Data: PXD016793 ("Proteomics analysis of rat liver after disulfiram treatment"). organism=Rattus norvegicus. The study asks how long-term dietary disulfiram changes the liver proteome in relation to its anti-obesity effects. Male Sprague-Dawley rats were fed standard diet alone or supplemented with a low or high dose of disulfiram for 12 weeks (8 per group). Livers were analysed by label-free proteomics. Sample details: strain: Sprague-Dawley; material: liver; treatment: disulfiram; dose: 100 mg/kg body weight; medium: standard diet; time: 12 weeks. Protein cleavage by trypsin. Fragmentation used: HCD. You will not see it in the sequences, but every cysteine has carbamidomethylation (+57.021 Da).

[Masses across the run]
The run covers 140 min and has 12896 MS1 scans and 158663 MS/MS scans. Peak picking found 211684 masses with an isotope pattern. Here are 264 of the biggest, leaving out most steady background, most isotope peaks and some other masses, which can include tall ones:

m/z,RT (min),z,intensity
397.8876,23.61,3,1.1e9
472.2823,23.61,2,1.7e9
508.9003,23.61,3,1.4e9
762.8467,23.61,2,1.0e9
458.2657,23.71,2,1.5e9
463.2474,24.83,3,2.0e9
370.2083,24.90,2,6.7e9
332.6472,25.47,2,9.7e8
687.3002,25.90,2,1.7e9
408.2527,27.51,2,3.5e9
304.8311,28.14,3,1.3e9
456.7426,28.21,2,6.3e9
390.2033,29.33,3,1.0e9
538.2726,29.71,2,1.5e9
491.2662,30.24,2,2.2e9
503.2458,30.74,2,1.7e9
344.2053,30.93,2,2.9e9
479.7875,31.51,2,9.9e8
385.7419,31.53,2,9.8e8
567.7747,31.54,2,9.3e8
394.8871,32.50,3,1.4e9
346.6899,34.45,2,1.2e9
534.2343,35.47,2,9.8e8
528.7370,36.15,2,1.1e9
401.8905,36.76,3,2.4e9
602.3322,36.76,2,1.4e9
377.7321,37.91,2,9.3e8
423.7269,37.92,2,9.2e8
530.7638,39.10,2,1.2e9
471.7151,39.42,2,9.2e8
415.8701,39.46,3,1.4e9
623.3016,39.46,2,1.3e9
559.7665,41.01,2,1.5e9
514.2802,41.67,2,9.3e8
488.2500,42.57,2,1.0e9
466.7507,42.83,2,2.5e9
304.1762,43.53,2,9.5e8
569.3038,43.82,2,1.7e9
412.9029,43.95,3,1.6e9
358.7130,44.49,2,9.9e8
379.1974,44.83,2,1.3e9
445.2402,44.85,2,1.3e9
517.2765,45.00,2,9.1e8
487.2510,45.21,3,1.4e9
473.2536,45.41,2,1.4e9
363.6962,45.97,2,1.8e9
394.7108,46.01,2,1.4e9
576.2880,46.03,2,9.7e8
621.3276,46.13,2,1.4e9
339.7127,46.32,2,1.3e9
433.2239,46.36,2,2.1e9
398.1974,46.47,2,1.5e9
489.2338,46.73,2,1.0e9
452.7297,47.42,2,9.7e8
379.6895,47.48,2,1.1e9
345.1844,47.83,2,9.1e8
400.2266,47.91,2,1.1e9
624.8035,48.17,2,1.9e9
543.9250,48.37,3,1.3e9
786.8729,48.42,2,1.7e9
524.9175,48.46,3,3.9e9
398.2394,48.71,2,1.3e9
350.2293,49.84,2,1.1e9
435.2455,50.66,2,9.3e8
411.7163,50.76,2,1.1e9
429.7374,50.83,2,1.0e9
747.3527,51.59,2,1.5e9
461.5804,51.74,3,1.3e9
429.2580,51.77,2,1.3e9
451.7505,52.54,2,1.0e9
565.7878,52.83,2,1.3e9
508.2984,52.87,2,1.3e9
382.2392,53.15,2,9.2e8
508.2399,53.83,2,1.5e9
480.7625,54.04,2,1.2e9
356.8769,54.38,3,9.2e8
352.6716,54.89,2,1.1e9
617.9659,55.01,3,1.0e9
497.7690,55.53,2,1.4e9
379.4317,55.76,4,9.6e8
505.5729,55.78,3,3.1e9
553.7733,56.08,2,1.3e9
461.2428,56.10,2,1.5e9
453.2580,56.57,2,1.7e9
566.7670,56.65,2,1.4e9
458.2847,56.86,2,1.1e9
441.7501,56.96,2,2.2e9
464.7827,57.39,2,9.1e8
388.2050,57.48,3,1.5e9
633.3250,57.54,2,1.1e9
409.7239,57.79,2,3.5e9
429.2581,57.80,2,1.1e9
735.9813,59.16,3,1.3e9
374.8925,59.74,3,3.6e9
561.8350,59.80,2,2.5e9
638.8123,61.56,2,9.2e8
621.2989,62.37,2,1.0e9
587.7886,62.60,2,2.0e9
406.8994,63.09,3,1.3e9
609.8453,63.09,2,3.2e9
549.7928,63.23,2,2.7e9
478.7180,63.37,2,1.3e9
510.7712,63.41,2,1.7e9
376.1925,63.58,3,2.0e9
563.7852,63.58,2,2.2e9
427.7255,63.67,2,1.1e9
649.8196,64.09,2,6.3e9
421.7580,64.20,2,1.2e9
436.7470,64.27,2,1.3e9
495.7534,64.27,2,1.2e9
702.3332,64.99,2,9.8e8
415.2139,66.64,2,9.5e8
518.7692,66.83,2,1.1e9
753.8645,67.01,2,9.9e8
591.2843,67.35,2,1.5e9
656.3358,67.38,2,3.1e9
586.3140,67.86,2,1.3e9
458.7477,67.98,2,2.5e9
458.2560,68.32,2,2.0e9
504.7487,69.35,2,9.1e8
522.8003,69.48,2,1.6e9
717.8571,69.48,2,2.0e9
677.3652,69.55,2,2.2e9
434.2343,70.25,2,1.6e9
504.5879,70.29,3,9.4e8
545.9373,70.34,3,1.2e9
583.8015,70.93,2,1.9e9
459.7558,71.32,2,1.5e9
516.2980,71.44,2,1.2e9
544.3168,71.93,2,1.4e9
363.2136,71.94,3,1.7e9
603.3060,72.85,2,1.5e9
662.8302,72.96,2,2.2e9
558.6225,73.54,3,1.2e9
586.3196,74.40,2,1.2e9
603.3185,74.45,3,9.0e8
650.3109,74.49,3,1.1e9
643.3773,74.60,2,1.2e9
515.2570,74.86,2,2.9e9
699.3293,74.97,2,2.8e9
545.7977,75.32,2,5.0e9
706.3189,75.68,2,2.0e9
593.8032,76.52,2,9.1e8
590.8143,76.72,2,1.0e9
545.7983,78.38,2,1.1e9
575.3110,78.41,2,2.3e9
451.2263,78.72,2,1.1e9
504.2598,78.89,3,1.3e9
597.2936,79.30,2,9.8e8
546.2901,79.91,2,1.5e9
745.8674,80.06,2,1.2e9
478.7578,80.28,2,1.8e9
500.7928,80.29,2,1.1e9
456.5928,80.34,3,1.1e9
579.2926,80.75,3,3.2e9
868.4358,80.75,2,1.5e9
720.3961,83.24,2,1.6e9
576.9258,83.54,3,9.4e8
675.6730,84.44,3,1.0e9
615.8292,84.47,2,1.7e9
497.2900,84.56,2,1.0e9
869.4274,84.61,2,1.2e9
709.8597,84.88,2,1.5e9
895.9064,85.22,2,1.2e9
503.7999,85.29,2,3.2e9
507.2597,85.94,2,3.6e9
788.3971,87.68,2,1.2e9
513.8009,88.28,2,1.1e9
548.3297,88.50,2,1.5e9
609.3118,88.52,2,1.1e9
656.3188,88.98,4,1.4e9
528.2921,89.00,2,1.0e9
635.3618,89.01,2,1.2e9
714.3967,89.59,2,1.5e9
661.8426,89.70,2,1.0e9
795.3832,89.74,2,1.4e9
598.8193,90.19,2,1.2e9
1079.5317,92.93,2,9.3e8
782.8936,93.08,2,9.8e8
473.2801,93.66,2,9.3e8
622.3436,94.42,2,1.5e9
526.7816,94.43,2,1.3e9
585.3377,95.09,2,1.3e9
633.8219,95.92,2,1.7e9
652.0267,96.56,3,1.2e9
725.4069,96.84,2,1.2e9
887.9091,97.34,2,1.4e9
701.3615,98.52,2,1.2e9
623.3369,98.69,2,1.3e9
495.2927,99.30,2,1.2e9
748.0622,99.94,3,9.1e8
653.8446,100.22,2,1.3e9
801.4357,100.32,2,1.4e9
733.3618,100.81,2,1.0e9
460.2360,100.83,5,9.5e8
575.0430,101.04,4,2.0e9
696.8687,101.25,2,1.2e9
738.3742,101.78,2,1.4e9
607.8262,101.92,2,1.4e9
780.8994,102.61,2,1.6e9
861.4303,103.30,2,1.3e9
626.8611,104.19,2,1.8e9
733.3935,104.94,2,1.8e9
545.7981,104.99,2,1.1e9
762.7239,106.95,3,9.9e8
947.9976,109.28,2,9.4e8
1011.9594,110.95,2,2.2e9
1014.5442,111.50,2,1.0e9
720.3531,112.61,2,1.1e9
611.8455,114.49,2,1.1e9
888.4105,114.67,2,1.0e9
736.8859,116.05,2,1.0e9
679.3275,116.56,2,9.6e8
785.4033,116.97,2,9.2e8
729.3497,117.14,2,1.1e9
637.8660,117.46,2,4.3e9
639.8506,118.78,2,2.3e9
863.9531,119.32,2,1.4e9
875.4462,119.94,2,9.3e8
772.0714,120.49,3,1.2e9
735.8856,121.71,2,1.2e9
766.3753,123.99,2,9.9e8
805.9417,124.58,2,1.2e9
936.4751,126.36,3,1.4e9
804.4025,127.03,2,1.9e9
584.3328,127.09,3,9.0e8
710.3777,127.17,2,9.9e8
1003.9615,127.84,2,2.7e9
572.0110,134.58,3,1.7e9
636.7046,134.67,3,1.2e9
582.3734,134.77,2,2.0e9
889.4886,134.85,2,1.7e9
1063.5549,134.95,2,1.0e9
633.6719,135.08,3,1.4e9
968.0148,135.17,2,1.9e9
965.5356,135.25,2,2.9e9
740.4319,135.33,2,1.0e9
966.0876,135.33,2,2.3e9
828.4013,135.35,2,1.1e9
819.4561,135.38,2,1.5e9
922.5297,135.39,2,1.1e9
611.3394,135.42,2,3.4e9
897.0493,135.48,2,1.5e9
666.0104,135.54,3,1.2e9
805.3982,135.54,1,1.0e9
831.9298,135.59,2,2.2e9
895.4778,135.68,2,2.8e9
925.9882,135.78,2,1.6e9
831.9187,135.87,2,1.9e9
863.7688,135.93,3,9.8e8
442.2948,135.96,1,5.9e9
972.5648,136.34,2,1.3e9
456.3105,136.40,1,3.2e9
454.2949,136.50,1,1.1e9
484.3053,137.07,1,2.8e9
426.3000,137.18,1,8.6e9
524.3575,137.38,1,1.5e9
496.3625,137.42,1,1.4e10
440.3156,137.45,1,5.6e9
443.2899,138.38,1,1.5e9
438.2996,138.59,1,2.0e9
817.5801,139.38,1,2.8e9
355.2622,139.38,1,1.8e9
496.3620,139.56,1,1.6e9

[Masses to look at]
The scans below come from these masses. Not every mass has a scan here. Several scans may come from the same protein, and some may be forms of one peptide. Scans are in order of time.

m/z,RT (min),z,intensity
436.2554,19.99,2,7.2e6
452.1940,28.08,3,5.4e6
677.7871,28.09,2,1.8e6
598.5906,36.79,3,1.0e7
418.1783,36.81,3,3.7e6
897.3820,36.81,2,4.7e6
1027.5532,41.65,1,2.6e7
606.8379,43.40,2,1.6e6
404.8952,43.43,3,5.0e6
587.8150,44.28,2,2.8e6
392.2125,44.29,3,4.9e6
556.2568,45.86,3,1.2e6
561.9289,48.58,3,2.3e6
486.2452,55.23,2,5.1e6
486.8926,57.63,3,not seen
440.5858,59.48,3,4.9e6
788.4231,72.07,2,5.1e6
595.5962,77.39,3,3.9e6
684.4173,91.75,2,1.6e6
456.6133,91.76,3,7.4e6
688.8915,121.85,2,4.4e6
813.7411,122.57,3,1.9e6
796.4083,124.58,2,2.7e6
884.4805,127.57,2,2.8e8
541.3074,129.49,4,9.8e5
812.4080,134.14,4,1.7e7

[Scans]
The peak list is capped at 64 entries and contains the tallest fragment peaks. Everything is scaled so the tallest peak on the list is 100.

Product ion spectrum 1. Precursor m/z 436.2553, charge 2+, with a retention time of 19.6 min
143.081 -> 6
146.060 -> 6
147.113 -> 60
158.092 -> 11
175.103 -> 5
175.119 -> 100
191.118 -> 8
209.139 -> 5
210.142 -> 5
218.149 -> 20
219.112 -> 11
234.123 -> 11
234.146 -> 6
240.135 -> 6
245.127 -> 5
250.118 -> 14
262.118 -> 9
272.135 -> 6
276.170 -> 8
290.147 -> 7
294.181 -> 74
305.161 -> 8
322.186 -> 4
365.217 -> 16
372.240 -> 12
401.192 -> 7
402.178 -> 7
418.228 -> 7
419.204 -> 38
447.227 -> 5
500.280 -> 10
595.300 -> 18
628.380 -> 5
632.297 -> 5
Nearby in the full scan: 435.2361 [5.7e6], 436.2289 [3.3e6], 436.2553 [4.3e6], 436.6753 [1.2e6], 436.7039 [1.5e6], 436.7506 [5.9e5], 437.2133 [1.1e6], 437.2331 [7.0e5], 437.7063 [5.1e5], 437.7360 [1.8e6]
Peak identities: none
Likeliest peptide: no peptide assigned

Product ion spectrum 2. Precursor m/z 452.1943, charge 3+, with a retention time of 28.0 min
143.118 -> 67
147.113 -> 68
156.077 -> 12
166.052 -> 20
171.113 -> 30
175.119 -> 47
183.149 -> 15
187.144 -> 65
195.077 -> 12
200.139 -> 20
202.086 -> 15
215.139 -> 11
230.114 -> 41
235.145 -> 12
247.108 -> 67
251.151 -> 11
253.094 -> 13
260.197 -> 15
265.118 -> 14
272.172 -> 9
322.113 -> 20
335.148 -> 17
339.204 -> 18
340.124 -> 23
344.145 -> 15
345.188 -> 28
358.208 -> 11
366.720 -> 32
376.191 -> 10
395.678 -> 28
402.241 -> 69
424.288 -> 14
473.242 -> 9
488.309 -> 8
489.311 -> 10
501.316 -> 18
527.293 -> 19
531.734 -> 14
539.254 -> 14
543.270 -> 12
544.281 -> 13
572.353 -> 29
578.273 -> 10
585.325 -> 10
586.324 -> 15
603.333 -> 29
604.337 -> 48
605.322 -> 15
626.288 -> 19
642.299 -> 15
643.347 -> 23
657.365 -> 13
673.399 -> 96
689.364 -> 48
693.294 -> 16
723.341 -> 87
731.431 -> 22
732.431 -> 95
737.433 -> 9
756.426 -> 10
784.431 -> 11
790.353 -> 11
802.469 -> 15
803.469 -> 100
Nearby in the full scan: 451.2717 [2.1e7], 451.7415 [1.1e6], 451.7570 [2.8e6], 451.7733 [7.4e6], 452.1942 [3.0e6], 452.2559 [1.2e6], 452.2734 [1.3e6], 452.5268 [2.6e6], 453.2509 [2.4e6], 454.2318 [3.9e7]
Peak identities: 175.119 [y1] | 265.118 [a2] | 531.734 [y10++] | 539.254 [y5] | 626.288 [y6] | 723.341 [y7]
Likeliest peptide: EYSDHPSGGSYR (90%)
Likely interfering peptide: VAKDEVIK (2+), giving 147.113 [y1] | 171.113 [b2] | 260.197 [y2] | 488.309 [y4] | 603.333 [y5] | 731.431 [y6] | 802.469 [y7]

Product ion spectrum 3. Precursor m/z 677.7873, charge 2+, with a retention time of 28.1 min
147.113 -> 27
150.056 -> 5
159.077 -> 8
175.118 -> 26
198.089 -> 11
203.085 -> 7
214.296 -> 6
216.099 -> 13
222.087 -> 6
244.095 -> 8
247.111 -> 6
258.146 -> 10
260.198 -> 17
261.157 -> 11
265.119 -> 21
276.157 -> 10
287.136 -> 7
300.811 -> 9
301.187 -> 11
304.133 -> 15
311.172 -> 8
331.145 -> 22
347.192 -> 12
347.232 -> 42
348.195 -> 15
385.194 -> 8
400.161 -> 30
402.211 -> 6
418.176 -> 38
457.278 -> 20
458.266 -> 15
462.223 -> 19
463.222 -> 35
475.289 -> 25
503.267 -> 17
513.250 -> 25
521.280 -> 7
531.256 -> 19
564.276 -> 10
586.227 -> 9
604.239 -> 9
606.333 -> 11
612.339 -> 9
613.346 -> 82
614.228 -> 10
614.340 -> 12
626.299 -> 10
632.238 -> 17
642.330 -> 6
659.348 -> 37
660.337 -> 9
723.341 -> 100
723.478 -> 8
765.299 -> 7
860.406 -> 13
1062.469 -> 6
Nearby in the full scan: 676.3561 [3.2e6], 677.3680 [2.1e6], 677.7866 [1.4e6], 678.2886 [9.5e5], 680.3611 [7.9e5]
Same neutral mass as scan 2, in a different charge state and at about the same time. Recurring here: scan 2's y1, y6 and y7.
Peak identities: 175.118 [y1] | 265.119 [a2] | 604.239 [a5] | 614.228 [b5-H2O] | 626.299 [y6] | 632.238 [b5] | 723.341 [y7] | 860.406 [y8] | 1062.469 [y10]
Likeliest peptide: EYSDHPSGGSYR (90%)

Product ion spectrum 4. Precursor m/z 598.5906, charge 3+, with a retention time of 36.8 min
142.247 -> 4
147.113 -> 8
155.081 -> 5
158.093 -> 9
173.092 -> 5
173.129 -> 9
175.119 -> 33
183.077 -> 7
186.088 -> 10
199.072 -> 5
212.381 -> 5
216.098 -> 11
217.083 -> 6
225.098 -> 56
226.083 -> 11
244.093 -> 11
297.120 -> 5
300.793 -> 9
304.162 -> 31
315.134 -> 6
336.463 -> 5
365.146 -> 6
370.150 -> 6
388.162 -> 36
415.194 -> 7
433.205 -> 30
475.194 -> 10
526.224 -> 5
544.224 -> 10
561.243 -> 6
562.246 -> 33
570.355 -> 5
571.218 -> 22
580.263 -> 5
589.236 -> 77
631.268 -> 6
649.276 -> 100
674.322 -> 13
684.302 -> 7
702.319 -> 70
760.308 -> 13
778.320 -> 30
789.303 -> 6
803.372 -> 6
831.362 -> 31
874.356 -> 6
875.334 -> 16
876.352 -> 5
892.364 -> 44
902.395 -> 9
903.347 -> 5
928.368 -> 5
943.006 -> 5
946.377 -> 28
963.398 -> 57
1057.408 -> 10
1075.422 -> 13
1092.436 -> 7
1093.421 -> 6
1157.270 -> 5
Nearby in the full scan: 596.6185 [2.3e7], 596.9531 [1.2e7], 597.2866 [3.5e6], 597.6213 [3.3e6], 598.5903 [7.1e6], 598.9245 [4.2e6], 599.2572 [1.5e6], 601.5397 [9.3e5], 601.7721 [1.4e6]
Peak identities: 158.093 [y1-NH3] | 175.119 [y1] | 186.088 [int(AN)] | 199.072 [int(ES-H2O)] | 216.098 [int(NE-CO)] | 217.083 [int(ES)] | 225.098 [b2] | 226.083 [int(NE-H2O)] | 244.093 [int(NE)] | 304.162 [y2] | 365.146 [int(YSN)] | 370.150 [b3-H2O] | 388.162 [b3] | 415.194 [y3-H2O] | 433.205 [y3] | 475.194 [b4] | 561.243 [a5] | 562.246 [y4] | 589.236 [b5] | 631.268 [y5-H2O] | 649.276 [y5] | 674.322 [a6] | 702.319 [b6] | 760.308 [y6-H2O] | 778.320 [y6] | 803.372 [a7] | 831.362 [b7] | 874.356 [y7-H2O] | 875.334 [y7-NH3] | 892.364 [y7] | 902.395 [b8] | 946.377 [y8-NH3] | 963.398 [y8] | 1075.422 [y9-NH3] | 1092.436 [y9]
Likeliest peptide: SHYSNIEANESEEER (99%)

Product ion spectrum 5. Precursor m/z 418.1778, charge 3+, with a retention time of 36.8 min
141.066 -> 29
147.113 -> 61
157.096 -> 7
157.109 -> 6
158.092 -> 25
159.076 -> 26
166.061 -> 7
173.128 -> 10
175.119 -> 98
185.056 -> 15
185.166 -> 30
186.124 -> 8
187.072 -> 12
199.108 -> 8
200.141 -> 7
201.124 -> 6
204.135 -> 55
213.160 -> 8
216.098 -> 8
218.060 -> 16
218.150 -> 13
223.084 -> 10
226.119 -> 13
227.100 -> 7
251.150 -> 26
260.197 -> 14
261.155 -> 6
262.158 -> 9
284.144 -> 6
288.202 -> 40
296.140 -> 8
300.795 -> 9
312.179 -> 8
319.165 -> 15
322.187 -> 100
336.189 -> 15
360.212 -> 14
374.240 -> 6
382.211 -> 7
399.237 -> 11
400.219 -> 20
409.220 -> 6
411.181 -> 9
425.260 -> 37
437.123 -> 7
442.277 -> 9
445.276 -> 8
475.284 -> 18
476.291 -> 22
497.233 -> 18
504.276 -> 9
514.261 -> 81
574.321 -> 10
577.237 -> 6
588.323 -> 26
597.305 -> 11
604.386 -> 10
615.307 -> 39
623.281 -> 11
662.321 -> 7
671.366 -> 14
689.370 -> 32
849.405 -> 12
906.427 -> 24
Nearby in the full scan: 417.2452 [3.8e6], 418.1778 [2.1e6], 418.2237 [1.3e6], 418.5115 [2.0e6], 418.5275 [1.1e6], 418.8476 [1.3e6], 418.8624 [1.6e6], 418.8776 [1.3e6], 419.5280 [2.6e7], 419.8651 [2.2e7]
Peak identities: 157.109 [y1-H2O] | 158.092 [y1-NH3] | 159.076 [a2] | 175.119 [y1] | 187.072 [b2] | 288.202 [y2] | 336.189 [y5-H2O++] | 425.260 [y3] | 588.323 [y4] | 671.366 [y5-H2O] | 689.370 [y5] | 849.405 [y6] | 906.427 [y7]
Likeliest peptide: ADCGCTYHLR (99%)

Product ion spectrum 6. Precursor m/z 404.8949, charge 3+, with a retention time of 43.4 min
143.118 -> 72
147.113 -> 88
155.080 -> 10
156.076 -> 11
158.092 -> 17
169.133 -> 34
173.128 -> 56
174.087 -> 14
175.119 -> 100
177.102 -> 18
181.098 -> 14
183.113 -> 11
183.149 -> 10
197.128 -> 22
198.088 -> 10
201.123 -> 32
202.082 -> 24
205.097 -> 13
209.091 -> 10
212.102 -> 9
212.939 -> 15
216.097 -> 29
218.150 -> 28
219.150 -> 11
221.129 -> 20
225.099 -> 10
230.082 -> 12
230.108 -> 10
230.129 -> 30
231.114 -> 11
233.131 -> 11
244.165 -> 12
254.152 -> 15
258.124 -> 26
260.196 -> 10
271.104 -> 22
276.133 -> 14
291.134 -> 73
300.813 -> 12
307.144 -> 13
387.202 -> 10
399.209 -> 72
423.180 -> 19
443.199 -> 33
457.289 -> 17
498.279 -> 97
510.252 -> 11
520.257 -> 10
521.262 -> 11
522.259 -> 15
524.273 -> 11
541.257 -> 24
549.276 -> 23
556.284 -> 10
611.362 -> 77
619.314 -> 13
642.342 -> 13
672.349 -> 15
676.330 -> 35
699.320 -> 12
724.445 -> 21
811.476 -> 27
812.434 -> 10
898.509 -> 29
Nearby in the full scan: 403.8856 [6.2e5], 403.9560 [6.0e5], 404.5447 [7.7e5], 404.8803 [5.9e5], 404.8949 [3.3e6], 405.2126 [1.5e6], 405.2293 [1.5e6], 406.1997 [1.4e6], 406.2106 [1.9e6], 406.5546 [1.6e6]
Peak identities: 158.092 [y1-NH3] | 173.128 [a2] | 175.119 [y1] | 183.113 [b2-H2O] | 201.123 [b2] | 399.209 [y3] | 498.279 [y4] | 611.362 [y5] | 724.445 [y6] | 811.476 [y7] | 898.509 [y8]
Likeliest peptide: VTNSSIIVSHR (99%)

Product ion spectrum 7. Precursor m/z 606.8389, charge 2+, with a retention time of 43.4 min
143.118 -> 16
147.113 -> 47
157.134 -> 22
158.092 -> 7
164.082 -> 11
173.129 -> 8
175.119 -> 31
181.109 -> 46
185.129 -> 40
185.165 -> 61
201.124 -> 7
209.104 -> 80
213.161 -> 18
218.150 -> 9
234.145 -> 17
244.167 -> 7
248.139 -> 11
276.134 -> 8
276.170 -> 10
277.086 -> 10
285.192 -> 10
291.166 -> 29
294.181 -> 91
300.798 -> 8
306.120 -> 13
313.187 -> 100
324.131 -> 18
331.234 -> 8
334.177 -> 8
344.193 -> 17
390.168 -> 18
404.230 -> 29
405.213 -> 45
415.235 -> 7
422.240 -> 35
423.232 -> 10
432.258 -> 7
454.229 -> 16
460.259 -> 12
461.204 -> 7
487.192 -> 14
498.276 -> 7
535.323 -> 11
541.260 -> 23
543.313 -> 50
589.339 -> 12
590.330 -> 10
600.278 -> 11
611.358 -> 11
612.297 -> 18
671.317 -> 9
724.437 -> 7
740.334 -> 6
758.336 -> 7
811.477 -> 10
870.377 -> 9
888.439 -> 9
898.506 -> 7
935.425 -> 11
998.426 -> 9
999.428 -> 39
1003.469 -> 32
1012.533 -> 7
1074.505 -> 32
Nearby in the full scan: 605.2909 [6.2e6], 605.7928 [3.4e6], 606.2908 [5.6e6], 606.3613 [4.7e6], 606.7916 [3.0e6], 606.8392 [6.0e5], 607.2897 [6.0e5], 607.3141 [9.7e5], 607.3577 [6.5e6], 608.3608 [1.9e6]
Same neutral mass as scan 6, at another charge and at about the same time. The peaks in common include that scan's b2, y1, y4, y5, y6, y7 and y8.
Peak identities: 158.092 [y1-NH3] | 173.129 [a2] | 175.119 [y1] | 201.124 [b2] | 498.276 [y4] | 611.358 [y5] | 724.437 [y6] | 811.477 [y7] | 898.506 [y8]
Likeliest peptide: VTNSSIIVSHR (90%)

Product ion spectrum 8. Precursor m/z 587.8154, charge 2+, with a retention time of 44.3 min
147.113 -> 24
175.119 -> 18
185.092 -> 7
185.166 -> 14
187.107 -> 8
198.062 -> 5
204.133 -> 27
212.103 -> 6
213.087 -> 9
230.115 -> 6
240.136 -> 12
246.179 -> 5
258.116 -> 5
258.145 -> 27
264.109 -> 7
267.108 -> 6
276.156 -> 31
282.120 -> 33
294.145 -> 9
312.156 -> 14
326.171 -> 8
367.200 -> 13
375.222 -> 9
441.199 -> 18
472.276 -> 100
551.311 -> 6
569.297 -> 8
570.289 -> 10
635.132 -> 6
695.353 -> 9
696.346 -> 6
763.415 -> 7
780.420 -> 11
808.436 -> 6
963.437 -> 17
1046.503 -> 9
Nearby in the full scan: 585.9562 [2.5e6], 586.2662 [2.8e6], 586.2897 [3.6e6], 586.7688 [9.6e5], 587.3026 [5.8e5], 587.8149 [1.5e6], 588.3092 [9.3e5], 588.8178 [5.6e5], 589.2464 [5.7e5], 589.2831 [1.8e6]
Peak identities: 147.113 [y1] | 187.107 [y2-NH3] | 204.133 [y2] | 264.109 [b3-H2O] | 282.120 [b3] | 367.200 [y3] | 551.311 [y5] | 695.353 [b7] | 780.420 [y7] | 808.436 [b8]
Likeliest peptide: SGHIQTALYGK (99%)

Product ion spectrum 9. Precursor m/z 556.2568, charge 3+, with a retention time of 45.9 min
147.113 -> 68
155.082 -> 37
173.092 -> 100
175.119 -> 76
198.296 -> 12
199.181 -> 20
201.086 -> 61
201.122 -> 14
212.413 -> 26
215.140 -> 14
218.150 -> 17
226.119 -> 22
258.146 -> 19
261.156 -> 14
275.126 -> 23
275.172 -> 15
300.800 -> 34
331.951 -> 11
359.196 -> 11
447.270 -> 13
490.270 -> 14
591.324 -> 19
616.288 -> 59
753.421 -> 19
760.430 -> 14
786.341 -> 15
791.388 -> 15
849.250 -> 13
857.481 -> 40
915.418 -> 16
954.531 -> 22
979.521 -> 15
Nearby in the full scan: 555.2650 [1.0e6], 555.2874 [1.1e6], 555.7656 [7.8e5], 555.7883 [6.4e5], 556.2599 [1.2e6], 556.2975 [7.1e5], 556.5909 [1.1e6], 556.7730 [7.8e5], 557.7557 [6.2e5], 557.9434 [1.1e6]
Peak identities: 147.113 [y1] | 173.092 [a2] | 201.086 [b2] | 258.146 [y2-NH3] | 275.172 [y2] | 490.270 [y8++] | 753.421 [y6] | 979.521 [y8]
Likeliest peptide: AEEEDNPEHVEIQK (90%)

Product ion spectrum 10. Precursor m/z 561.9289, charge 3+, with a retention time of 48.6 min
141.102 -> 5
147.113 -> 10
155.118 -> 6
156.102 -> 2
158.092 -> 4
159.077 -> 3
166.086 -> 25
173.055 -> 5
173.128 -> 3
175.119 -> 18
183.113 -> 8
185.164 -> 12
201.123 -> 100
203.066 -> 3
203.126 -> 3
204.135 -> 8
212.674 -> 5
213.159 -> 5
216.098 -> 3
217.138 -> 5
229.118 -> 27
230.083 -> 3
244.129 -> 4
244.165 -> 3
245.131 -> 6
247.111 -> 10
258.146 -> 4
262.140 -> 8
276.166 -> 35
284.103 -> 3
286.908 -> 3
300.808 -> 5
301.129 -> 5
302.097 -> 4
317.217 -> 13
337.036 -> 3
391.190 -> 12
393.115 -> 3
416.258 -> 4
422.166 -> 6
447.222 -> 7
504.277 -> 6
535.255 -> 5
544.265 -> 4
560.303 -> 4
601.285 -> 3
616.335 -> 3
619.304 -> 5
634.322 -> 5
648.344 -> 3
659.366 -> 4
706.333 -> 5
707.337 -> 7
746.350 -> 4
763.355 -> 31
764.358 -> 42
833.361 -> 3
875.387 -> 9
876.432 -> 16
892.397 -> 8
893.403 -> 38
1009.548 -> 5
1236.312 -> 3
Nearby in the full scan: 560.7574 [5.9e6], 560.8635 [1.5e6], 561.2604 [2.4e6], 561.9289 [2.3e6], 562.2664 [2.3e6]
Peak identities: 147.113 [y1] | 244.129 [y2-H2O] | 262.140 [y2] | 301.129 [b2] | 422.166 [y3] | 535.255 [y4] | 634.322 [y5]
Likeliest peptide: YHYKEEAEVICDK (90%)
Likely interfering peptide: DLEGSDIDTR (2+), giving 175.119 [y1] | 229.118 [b2] | 276.166 [y2] | 391.190 [y3] | 504.277 [y4] | 619.304 [y5] | 706.333 [y6] | 763.355 [y7] | 892.397 [y8]

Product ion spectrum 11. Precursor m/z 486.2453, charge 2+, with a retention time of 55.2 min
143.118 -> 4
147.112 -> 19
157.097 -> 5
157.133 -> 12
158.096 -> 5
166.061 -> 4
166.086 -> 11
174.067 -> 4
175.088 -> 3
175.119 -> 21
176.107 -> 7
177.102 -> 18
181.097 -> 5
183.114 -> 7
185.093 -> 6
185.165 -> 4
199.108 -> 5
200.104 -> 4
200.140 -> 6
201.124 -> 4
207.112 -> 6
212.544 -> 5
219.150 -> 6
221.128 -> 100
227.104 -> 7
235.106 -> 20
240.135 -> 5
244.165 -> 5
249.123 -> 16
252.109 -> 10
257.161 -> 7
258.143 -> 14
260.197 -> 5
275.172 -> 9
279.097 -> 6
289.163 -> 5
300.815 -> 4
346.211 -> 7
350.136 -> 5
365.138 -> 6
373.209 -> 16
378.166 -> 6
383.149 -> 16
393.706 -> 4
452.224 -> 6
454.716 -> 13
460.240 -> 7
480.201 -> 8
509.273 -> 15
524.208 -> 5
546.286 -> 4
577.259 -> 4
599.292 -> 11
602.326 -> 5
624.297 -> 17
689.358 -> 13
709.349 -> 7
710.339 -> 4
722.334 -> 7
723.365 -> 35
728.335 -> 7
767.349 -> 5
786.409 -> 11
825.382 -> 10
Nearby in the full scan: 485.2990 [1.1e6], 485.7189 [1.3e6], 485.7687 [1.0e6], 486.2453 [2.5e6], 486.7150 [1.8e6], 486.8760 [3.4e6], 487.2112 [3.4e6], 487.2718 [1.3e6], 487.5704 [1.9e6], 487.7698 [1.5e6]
Peak identities: 147.112 [y1] | 221.128 [a2] | 249.123 [b2] | 257.161 [y2-H2O] | 258.143 [y2-NH3] | 275.172 [y2] | 346.211 [y3] | 350.136 [int(DYA)] | 378.166 [int(VDY)] | 509.273 [y4] | 624.297 [y5] | 723.365 [y6] | 825.382 [b7]
Likeliest peptide: TFVDYAQK (99%)
Likely interfering peptide: HNMPPCDFSPEK (3+), giving 252.109 [b2] | 373.209 [y3] | 383.149 [b3] | 460.240 [y4] | 480.201 [b4] | 577.259 [b5] | 722.334 [y6]

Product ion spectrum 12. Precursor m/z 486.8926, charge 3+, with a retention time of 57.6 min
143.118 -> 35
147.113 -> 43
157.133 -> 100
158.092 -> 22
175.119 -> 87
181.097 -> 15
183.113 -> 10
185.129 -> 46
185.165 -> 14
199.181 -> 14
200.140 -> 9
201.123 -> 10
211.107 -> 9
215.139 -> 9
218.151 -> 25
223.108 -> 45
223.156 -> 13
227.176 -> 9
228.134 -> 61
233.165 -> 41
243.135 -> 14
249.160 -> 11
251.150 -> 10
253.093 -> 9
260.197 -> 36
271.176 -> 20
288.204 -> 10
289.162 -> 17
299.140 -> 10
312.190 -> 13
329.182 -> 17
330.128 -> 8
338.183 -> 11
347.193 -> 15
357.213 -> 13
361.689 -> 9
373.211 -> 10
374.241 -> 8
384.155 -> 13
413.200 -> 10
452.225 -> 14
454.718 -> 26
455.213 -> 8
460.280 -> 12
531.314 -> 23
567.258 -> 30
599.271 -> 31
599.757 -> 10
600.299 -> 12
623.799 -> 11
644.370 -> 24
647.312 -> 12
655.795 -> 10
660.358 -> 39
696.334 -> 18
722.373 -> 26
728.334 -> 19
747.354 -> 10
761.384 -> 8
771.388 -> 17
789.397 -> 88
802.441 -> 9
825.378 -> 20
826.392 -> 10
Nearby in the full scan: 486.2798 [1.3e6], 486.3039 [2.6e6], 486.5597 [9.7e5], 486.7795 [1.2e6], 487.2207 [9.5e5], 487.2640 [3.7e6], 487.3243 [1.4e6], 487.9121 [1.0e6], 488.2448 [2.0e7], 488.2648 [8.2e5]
Peak identities: none
Likeliest peptide: no confident match

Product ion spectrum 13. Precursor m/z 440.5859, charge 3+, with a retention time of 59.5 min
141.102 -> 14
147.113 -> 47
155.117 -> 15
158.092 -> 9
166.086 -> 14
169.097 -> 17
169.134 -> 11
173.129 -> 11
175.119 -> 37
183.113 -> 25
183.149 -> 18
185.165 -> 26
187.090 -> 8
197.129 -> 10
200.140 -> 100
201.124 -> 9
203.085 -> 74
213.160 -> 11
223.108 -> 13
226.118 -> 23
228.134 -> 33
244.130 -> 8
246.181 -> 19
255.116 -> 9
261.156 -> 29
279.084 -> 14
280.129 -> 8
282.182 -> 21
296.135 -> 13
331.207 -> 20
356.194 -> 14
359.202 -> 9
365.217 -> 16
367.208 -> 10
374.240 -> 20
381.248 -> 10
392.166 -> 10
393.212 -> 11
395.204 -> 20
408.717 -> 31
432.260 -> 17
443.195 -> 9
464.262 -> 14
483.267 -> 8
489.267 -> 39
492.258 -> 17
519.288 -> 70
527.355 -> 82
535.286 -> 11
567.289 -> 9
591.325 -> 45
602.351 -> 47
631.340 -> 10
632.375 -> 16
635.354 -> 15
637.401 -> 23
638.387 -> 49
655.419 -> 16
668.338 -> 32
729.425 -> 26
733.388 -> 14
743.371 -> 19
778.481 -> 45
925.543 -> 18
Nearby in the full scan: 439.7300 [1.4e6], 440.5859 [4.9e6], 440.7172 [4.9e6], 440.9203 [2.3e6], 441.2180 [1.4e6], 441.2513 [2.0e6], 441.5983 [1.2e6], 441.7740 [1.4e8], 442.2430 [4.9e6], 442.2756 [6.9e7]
Peak identities: 158.092 [y1-NH3] | 169.097 [b2-H2O] | 175.119 [y1] | 296.135 [int(SAH)] | 331.207 [y3] | 365.217 [y7++] | 367.208 [a4] | 395.204 [b4] | 432.260 [y4] | 464.262 [a5] | 492.258 [b5] | 519.288 [y5] | 591.325 [b6] | 632.375 [y6] | 729.425 [y7] | 925.543 [y9]
Likeliest peptide: VSAHPVPLSTGVR (99%)
Likely interfering peptide: M[Oxidation]MLDLNK (2+), giving 147.113 [y1] | 261.156 [y2] | 279.084 [b2] | 374.240 [y3] | 392.166 [b3] | 489.267 [y4] | 602.351 [y5] | 733.388 [y6]

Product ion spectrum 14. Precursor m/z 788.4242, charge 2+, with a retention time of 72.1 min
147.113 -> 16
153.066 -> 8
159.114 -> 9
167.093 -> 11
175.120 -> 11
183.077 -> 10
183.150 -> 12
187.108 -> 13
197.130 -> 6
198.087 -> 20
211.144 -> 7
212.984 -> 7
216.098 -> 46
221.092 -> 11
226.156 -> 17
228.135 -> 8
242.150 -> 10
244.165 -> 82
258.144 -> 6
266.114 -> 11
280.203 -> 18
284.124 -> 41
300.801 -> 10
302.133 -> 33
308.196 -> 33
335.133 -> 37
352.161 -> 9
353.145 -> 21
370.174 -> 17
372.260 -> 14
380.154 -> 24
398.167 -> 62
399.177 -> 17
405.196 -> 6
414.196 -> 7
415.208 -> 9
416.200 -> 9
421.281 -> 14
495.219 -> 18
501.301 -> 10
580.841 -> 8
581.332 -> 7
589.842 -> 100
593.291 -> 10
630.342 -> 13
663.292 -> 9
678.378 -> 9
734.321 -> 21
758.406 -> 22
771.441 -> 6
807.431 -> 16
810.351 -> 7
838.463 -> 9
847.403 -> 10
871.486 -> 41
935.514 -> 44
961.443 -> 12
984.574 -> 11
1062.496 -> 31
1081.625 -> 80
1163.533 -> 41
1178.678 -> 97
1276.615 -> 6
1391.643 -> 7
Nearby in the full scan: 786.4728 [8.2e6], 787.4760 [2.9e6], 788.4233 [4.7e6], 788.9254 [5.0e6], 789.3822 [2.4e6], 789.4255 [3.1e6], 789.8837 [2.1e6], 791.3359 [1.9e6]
Peak identities: none
Likeliest peptide: no reliable match

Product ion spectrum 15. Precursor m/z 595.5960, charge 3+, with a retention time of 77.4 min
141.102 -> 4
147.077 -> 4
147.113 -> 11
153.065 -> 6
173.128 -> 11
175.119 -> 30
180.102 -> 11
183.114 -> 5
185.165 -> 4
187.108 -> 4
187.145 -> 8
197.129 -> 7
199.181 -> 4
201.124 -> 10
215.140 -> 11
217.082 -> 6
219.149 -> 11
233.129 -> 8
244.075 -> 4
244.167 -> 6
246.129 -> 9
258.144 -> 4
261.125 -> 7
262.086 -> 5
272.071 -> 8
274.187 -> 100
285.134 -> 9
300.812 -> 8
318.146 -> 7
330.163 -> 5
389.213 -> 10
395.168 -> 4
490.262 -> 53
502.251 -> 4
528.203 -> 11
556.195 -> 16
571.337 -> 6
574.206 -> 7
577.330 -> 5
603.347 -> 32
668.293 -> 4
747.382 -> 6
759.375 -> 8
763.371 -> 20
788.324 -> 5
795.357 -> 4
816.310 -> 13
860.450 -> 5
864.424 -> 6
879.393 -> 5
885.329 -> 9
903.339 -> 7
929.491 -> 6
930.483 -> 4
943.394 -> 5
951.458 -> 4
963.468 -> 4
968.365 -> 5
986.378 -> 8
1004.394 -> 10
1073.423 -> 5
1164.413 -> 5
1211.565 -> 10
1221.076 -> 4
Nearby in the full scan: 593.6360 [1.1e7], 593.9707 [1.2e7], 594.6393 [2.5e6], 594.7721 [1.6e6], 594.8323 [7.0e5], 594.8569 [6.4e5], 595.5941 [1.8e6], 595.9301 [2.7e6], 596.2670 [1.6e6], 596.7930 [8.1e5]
Peak identities: 175.119 [y1] | 187.145 [int(IT-CO)] | 197.129 [int(IT-H2O)] | 215.140 [int(IT)] | 217.082 [int(TD)] | 233.129 [int(PY-CO)] | 261.125 [int(PY)] | 262.086 [a2] | 272.071 [b2-H2O] | 274.187 [y2] | 285.134 [int(FH)] | 330.163 [int(ITD)] | 389.213 [y3] | 490.262 [y4] | 556.195 [b4-H2O] | 574.206 [b4] | 603.347 [y5] | 763.371 [y6] | 816.310 [b6-H2O] | 864.424 [y7] | 903.339 [b7-H2O] | 951.458 [y8] | 1004.394 [b8-H2O] | 1164.413 [b9-H2O] | 1211.565 [y10]
Likeliest peptide: ECFHPYSTCITDVR (99%)

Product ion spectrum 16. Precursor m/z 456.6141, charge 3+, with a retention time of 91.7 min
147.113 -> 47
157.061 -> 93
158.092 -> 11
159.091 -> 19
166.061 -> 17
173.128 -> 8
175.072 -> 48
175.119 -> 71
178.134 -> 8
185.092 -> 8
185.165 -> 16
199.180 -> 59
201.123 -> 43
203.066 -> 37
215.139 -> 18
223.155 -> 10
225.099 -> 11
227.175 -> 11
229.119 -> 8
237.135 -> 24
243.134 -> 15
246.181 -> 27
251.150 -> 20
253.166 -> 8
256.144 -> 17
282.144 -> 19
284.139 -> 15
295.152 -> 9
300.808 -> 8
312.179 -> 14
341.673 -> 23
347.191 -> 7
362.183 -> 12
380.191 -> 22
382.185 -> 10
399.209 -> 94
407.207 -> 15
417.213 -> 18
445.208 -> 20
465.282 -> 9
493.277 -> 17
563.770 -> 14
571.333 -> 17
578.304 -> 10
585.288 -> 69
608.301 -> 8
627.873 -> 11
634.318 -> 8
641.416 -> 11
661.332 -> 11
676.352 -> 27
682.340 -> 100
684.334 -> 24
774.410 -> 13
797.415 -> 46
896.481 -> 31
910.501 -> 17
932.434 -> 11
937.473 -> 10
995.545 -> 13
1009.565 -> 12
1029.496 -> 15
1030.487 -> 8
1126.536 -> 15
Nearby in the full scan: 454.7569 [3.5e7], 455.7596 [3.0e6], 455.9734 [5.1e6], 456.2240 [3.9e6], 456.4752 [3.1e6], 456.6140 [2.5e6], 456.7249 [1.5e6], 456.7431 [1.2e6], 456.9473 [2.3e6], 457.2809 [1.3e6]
Peak identities: 147.113 [y1] | 173.128 [y3++] | 199.180 [a2] | 227.175 [b2] | 246.181 [y2] | 571.333 [y10++] | 627.873 [y11++] | 910.501 [b8]
Likeliest peptide: LLDTVRPDIVVK (90%)

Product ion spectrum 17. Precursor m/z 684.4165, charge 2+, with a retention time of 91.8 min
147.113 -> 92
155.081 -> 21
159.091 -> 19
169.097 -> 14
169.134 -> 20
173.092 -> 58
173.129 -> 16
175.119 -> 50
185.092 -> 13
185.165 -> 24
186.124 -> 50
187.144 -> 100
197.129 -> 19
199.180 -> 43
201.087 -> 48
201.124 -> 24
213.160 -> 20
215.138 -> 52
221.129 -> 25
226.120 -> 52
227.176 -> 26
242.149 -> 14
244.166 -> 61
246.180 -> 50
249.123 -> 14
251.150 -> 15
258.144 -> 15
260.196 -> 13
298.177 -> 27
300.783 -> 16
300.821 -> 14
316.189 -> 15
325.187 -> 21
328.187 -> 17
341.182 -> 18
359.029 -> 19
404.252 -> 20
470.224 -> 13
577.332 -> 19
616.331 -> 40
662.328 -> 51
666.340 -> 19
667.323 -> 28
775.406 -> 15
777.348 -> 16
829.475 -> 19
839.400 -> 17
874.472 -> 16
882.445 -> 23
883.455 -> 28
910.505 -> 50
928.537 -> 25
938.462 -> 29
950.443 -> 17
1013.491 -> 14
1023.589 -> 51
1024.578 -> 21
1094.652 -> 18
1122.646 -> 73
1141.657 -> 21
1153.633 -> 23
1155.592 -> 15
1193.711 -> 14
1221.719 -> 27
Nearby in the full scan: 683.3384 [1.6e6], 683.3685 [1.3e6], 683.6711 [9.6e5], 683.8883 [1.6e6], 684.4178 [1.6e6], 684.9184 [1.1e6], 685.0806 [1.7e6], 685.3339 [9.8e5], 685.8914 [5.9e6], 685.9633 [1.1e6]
The same neutral mass as scan 16, at another charge and at about the same time. Shared peaks include that scan's b2, b8, y1 and y2.
Peak identities: 147.113 [y1] | 199.180 [a2] | 227.176 [b2] | 246.180 [y2] | 328.187 [int(DIV)] | 910.505 [b8] | 1023.589 [b9] | 1094.652 [a10] | 1122.646 [b10] | 1141.657 [y10] | 1221.719 [b11]
Likeliest peptide: LLDTVRPDIVVK (90%)

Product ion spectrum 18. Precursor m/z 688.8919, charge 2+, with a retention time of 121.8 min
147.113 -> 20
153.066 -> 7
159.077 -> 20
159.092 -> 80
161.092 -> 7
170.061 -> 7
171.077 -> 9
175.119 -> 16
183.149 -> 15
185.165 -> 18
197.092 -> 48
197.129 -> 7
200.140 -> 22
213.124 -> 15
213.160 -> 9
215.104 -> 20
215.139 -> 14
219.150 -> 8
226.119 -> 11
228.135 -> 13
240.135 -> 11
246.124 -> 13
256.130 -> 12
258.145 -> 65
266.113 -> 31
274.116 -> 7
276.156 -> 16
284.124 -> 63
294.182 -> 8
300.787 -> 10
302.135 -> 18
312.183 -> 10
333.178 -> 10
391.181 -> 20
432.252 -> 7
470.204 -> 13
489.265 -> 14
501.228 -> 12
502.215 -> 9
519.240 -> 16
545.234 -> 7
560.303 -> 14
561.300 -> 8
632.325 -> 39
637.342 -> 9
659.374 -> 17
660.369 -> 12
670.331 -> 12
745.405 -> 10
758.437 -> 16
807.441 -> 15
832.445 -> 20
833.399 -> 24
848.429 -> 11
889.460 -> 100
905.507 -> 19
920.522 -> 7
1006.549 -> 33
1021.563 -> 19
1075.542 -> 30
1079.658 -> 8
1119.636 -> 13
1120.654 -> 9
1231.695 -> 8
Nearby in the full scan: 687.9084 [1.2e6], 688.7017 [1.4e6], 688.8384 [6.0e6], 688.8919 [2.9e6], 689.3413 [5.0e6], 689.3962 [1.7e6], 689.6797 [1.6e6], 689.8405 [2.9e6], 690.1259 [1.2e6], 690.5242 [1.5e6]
Peak identities: 147.113 [y1] | 159.077 [b2] | 228.135 [int(VAG)] | 240.135 [b3-H2O] | 258.145 [b3] | 333.178 [y3] | 432.252 [y4] | 489.265 [y5] | 560.303 [y6] | 659.374 [y7] | 758.437 [y8] | 905.507 [y9] | 1006.549 [y10] | 1119.636 [y11]
Likeliest peptide: SAVITFVVAGVADK (99%)

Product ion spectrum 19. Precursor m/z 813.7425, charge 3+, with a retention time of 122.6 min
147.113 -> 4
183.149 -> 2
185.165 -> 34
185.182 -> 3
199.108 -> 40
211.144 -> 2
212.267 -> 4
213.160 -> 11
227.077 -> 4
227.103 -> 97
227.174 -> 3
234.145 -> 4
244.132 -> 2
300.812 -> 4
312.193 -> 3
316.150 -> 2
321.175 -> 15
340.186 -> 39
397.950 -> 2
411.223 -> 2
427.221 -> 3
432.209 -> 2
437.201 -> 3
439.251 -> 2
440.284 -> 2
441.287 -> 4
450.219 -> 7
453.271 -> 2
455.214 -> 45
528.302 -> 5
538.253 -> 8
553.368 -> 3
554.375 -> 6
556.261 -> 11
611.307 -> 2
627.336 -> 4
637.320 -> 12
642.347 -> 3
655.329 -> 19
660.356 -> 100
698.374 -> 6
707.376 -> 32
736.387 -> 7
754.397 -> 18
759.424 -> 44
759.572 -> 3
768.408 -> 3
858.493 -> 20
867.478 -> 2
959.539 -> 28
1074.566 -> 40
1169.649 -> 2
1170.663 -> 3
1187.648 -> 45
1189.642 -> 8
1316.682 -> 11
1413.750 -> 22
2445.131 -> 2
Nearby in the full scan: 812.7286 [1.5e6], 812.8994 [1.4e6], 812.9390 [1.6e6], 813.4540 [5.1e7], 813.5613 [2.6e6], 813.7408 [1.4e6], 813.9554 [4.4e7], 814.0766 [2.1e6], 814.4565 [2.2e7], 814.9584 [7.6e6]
Peak identities: none
Likeliest peptide: no confident match
Several fragments fit a peptide of similar m/z: LVPELDTVVPLESSK (2+), giving 147.113 [y1] | 213.160 [b2] | 234.145 [y2] | 321.175 [y3] | 450.219 [y4] | 660.356 [y6] | 759.424 [y7] | 858.493 [y8] | 867.478 [b8] | 959.539 [y9] | 1074.566 [y10] | 1187.648 [y11] | 1413.750 [y13]

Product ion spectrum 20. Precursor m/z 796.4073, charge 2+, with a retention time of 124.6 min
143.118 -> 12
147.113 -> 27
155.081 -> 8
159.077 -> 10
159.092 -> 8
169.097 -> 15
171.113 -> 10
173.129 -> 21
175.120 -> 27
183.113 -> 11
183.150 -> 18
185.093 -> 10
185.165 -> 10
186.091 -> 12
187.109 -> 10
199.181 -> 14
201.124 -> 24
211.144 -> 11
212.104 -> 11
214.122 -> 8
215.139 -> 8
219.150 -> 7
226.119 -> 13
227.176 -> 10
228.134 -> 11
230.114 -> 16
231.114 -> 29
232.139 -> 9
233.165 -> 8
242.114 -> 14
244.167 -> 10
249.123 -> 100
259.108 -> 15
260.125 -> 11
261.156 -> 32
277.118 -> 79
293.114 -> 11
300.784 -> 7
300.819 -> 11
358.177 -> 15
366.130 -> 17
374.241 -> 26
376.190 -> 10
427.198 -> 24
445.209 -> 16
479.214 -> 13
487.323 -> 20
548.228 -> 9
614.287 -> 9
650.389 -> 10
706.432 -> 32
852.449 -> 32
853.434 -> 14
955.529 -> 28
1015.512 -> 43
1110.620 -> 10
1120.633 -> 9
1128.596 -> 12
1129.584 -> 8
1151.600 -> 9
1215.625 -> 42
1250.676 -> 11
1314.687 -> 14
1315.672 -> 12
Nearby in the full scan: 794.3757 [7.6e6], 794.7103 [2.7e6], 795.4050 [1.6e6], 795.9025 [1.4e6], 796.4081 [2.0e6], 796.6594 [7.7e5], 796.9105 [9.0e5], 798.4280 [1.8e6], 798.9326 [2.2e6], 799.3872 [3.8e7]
Peak identities: 147.113 [y1] | 169.097 [int(VS-H2O)] | 173.129 [int(SL-CO)] | 183.113 [int(SL-H2O)] | 187.109 [int(VS)] | 199.181 [int(IL-CO)] | 201.124 [int(SL)] | 227.176 [int(IL)] | 228.134 [int(LN)] | 249.123 [a2] | 259.108 [b2-H2O] | 261.156 [y2] | 277.118 [b2] | 358.177 [b3-H2O] | 366.130 [int(YSD)] | 374.241 [y3] | 376.190 [b3] | 445.209 [b4-H2O] | 479.214 [int(LYSD)] | 487.323 [y4] | 650.389 [y5] | 852.449 [y7] | 1015.512 [y8] | 1128.596 [y9] | 1215.625 [y10] | 1314.687 [y11]
Likeliest peptide: EFVSLYSDYILNK with an M+1 precursor (99%)

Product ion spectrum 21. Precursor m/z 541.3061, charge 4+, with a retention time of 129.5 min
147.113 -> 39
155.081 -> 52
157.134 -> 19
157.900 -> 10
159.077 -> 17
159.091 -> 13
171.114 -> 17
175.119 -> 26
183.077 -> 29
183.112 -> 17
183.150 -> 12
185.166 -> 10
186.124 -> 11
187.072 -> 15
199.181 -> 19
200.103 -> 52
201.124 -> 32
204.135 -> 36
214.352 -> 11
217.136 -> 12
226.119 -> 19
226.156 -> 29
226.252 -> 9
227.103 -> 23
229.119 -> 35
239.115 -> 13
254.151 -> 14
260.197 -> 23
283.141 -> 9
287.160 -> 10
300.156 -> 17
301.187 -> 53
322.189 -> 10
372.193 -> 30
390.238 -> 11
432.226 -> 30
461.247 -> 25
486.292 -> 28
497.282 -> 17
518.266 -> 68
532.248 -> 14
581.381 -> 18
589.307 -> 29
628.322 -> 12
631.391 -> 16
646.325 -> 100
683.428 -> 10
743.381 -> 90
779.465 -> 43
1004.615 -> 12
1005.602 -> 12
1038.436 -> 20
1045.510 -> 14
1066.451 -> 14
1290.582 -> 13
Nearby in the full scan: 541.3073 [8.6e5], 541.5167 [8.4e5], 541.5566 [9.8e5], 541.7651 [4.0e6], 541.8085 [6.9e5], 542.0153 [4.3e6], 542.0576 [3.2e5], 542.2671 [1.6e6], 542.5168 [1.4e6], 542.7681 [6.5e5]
Peak identities: 147.113 [y1] | 201.124 [a2] | 229.119 [b2] | 260.197 [y2] | 300.156 [b3] | 390.238 [y7++] | 486.292 [y4] | 628.322 [b11++] | 779.465 [y7] | 1004.615 [y9] | 1045.510 [b9]
Likeliest peptide: LDALSNFHFIPKPPVPEIK (99%)

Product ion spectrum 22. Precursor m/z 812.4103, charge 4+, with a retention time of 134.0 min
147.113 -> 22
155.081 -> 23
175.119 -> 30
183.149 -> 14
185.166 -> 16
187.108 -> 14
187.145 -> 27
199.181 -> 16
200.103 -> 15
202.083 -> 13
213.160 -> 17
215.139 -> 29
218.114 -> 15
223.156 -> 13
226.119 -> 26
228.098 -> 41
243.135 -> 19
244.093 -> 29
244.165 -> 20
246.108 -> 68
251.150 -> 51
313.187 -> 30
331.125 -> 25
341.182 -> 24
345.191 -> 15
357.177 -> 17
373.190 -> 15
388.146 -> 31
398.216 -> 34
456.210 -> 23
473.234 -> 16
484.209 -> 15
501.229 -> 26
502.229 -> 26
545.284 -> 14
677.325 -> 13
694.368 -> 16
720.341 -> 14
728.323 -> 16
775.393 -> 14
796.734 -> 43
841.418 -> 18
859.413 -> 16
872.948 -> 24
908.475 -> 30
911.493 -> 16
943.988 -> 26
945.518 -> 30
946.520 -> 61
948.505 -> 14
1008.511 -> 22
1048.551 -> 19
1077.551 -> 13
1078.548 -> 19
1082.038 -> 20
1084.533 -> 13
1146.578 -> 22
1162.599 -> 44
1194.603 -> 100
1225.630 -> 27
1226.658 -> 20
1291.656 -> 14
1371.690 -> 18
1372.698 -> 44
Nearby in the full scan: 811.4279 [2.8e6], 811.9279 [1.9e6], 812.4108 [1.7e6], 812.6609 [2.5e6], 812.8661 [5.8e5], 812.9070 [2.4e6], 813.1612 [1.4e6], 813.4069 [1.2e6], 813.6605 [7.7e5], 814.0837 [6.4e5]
Peak identities: 175.119 [y1] | 200.103 [int(AAG)] | 218.114 [a3] | 226.119 [int(PGA)] | 228.098 [b3-H2O] | 246.108 [b3] | 331.125 [int(SNE)] | 341.182 [b4-H2O] | 357.177 [int(NEL)] | 373.190 [int(PGAF)] | 388.146 [int(GSNE)] | 398.216 [int(FHL)] | 502.229 [int(PGAFE)] | 728.323 [b8-H2O] | 796.734 [y21+++] | 841.418 [b9-H2O] | 859.413 [b9] | 872.948 [y14++] | 908.475 [y15++] | 911.493 [y7] | 943.988 [y16++] | 1008.511 [y17++] | 1048.551 [y8] | 1082.038 [y18++] | 1084.533 [b12] | 1162.599 [y21-CH4SO++] | 1194.603 [y21++] | 1226.658 [y10-CH4SO] | 1372.698 [y24++]
Likeliest peptide: SGTIGSNELPGAFEAAGFHLNQHIYSM[Oxidation]IIR (90%)

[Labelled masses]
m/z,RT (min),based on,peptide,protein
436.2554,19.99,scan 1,unassigned,-
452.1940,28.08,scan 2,EYSDHPSGGSYR,Rbmxrtl (or a close relative)
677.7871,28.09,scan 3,EYSDHPSGGSYR,Rbmxrtl (or a close relative)
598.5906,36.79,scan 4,SHYSNIEANESEEER,Capns1
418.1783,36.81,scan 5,ADCGCTYHLR,Fbxo6
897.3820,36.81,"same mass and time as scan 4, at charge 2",SHYSNIEANESEEER,Capns1
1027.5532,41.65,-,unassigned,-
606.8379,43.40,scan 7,VTNSSIIVSHR,Fbxo6
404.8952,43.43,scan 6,VTNSSIIVSHR,Fbxo6
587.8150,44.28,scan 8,SGHIQTALYGK,Abhd2
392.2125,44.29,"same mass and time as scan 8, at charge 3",SGHIQTALYGK,Abhd2
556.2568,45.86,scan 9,AEEEDNPEHVEIQK,Mphosph10
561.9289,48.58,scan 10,YHYKEEAEVICDK,Nanp
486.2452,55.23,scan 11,TFVDYAQK,Abhd2
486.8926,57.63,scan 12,unassigned,-
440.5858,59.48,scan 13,VSAHPVPLSTGVR,Nmi
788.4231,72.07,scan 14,unassigned,-
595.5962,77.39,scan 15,ECFHPYSTCITDVR,Nanp
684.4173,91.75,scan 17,LLDTVRPDIVVK,Fbxo6
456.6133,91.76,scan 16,LLDTVRPDIVVK,Fbxo6
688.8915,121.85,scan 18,SAVITFVVAGVADK,Nmi
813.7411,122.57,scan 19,unassigned,-
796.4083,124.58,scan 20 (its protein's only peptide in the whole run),EFVSLYSDYILNK with an M+1 precursor,Ube3a (rests on one peptide)
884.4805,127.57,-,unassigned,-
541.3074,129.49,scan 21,LDALSNFHFIPKPPVPEIK,Mphosph10
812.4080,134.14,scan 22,SGTIGSNELPGAFEAAGFHLNQHIYSM[Oxidation]IIR,Capns1

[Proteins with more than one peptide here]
- Scans 4 and 22: 2 peptides of Calpain small subunit 1 (Capns1, Q64537). These scans cover residues 87-101 and 188-217 of its 270 residues.
- Scans 5, 6, 7, 16 and 17: 3 peptides of F-box only protein 6 (Fbxo6, Q923V4). These scans cover residues 148-159, 166-175 and 241-251 of its 284 residues.
- Scans 8 and 11: 2 peptides of Monoacylglycerol lipase ABHD2 (Abhd2, A0A0G2K337). These scans cover residues 103-113 and 173-180 of its 453 residues.
- Scans 9 and 21: 2 peptides of U3 small nucleolar ribonucleoprotein protein MPP10 (Mphosph10, A6JBL1). These scans cover residues 481-494 and 503-521 of its 676 residues.
- Scans 10 and 15: 2 peptides of N-acylneuraminate-9-phosphatase (Nanp, Q5M969). These scans cover residues 39-51 and 59-72 of its 248 residues.
- Scans 13 and 18: 2 peptides of N-myc (and STAT) interactor (Nmi, A0ABK0L347). These scans cover residues 133-145 and 200-213 of its 324 residues.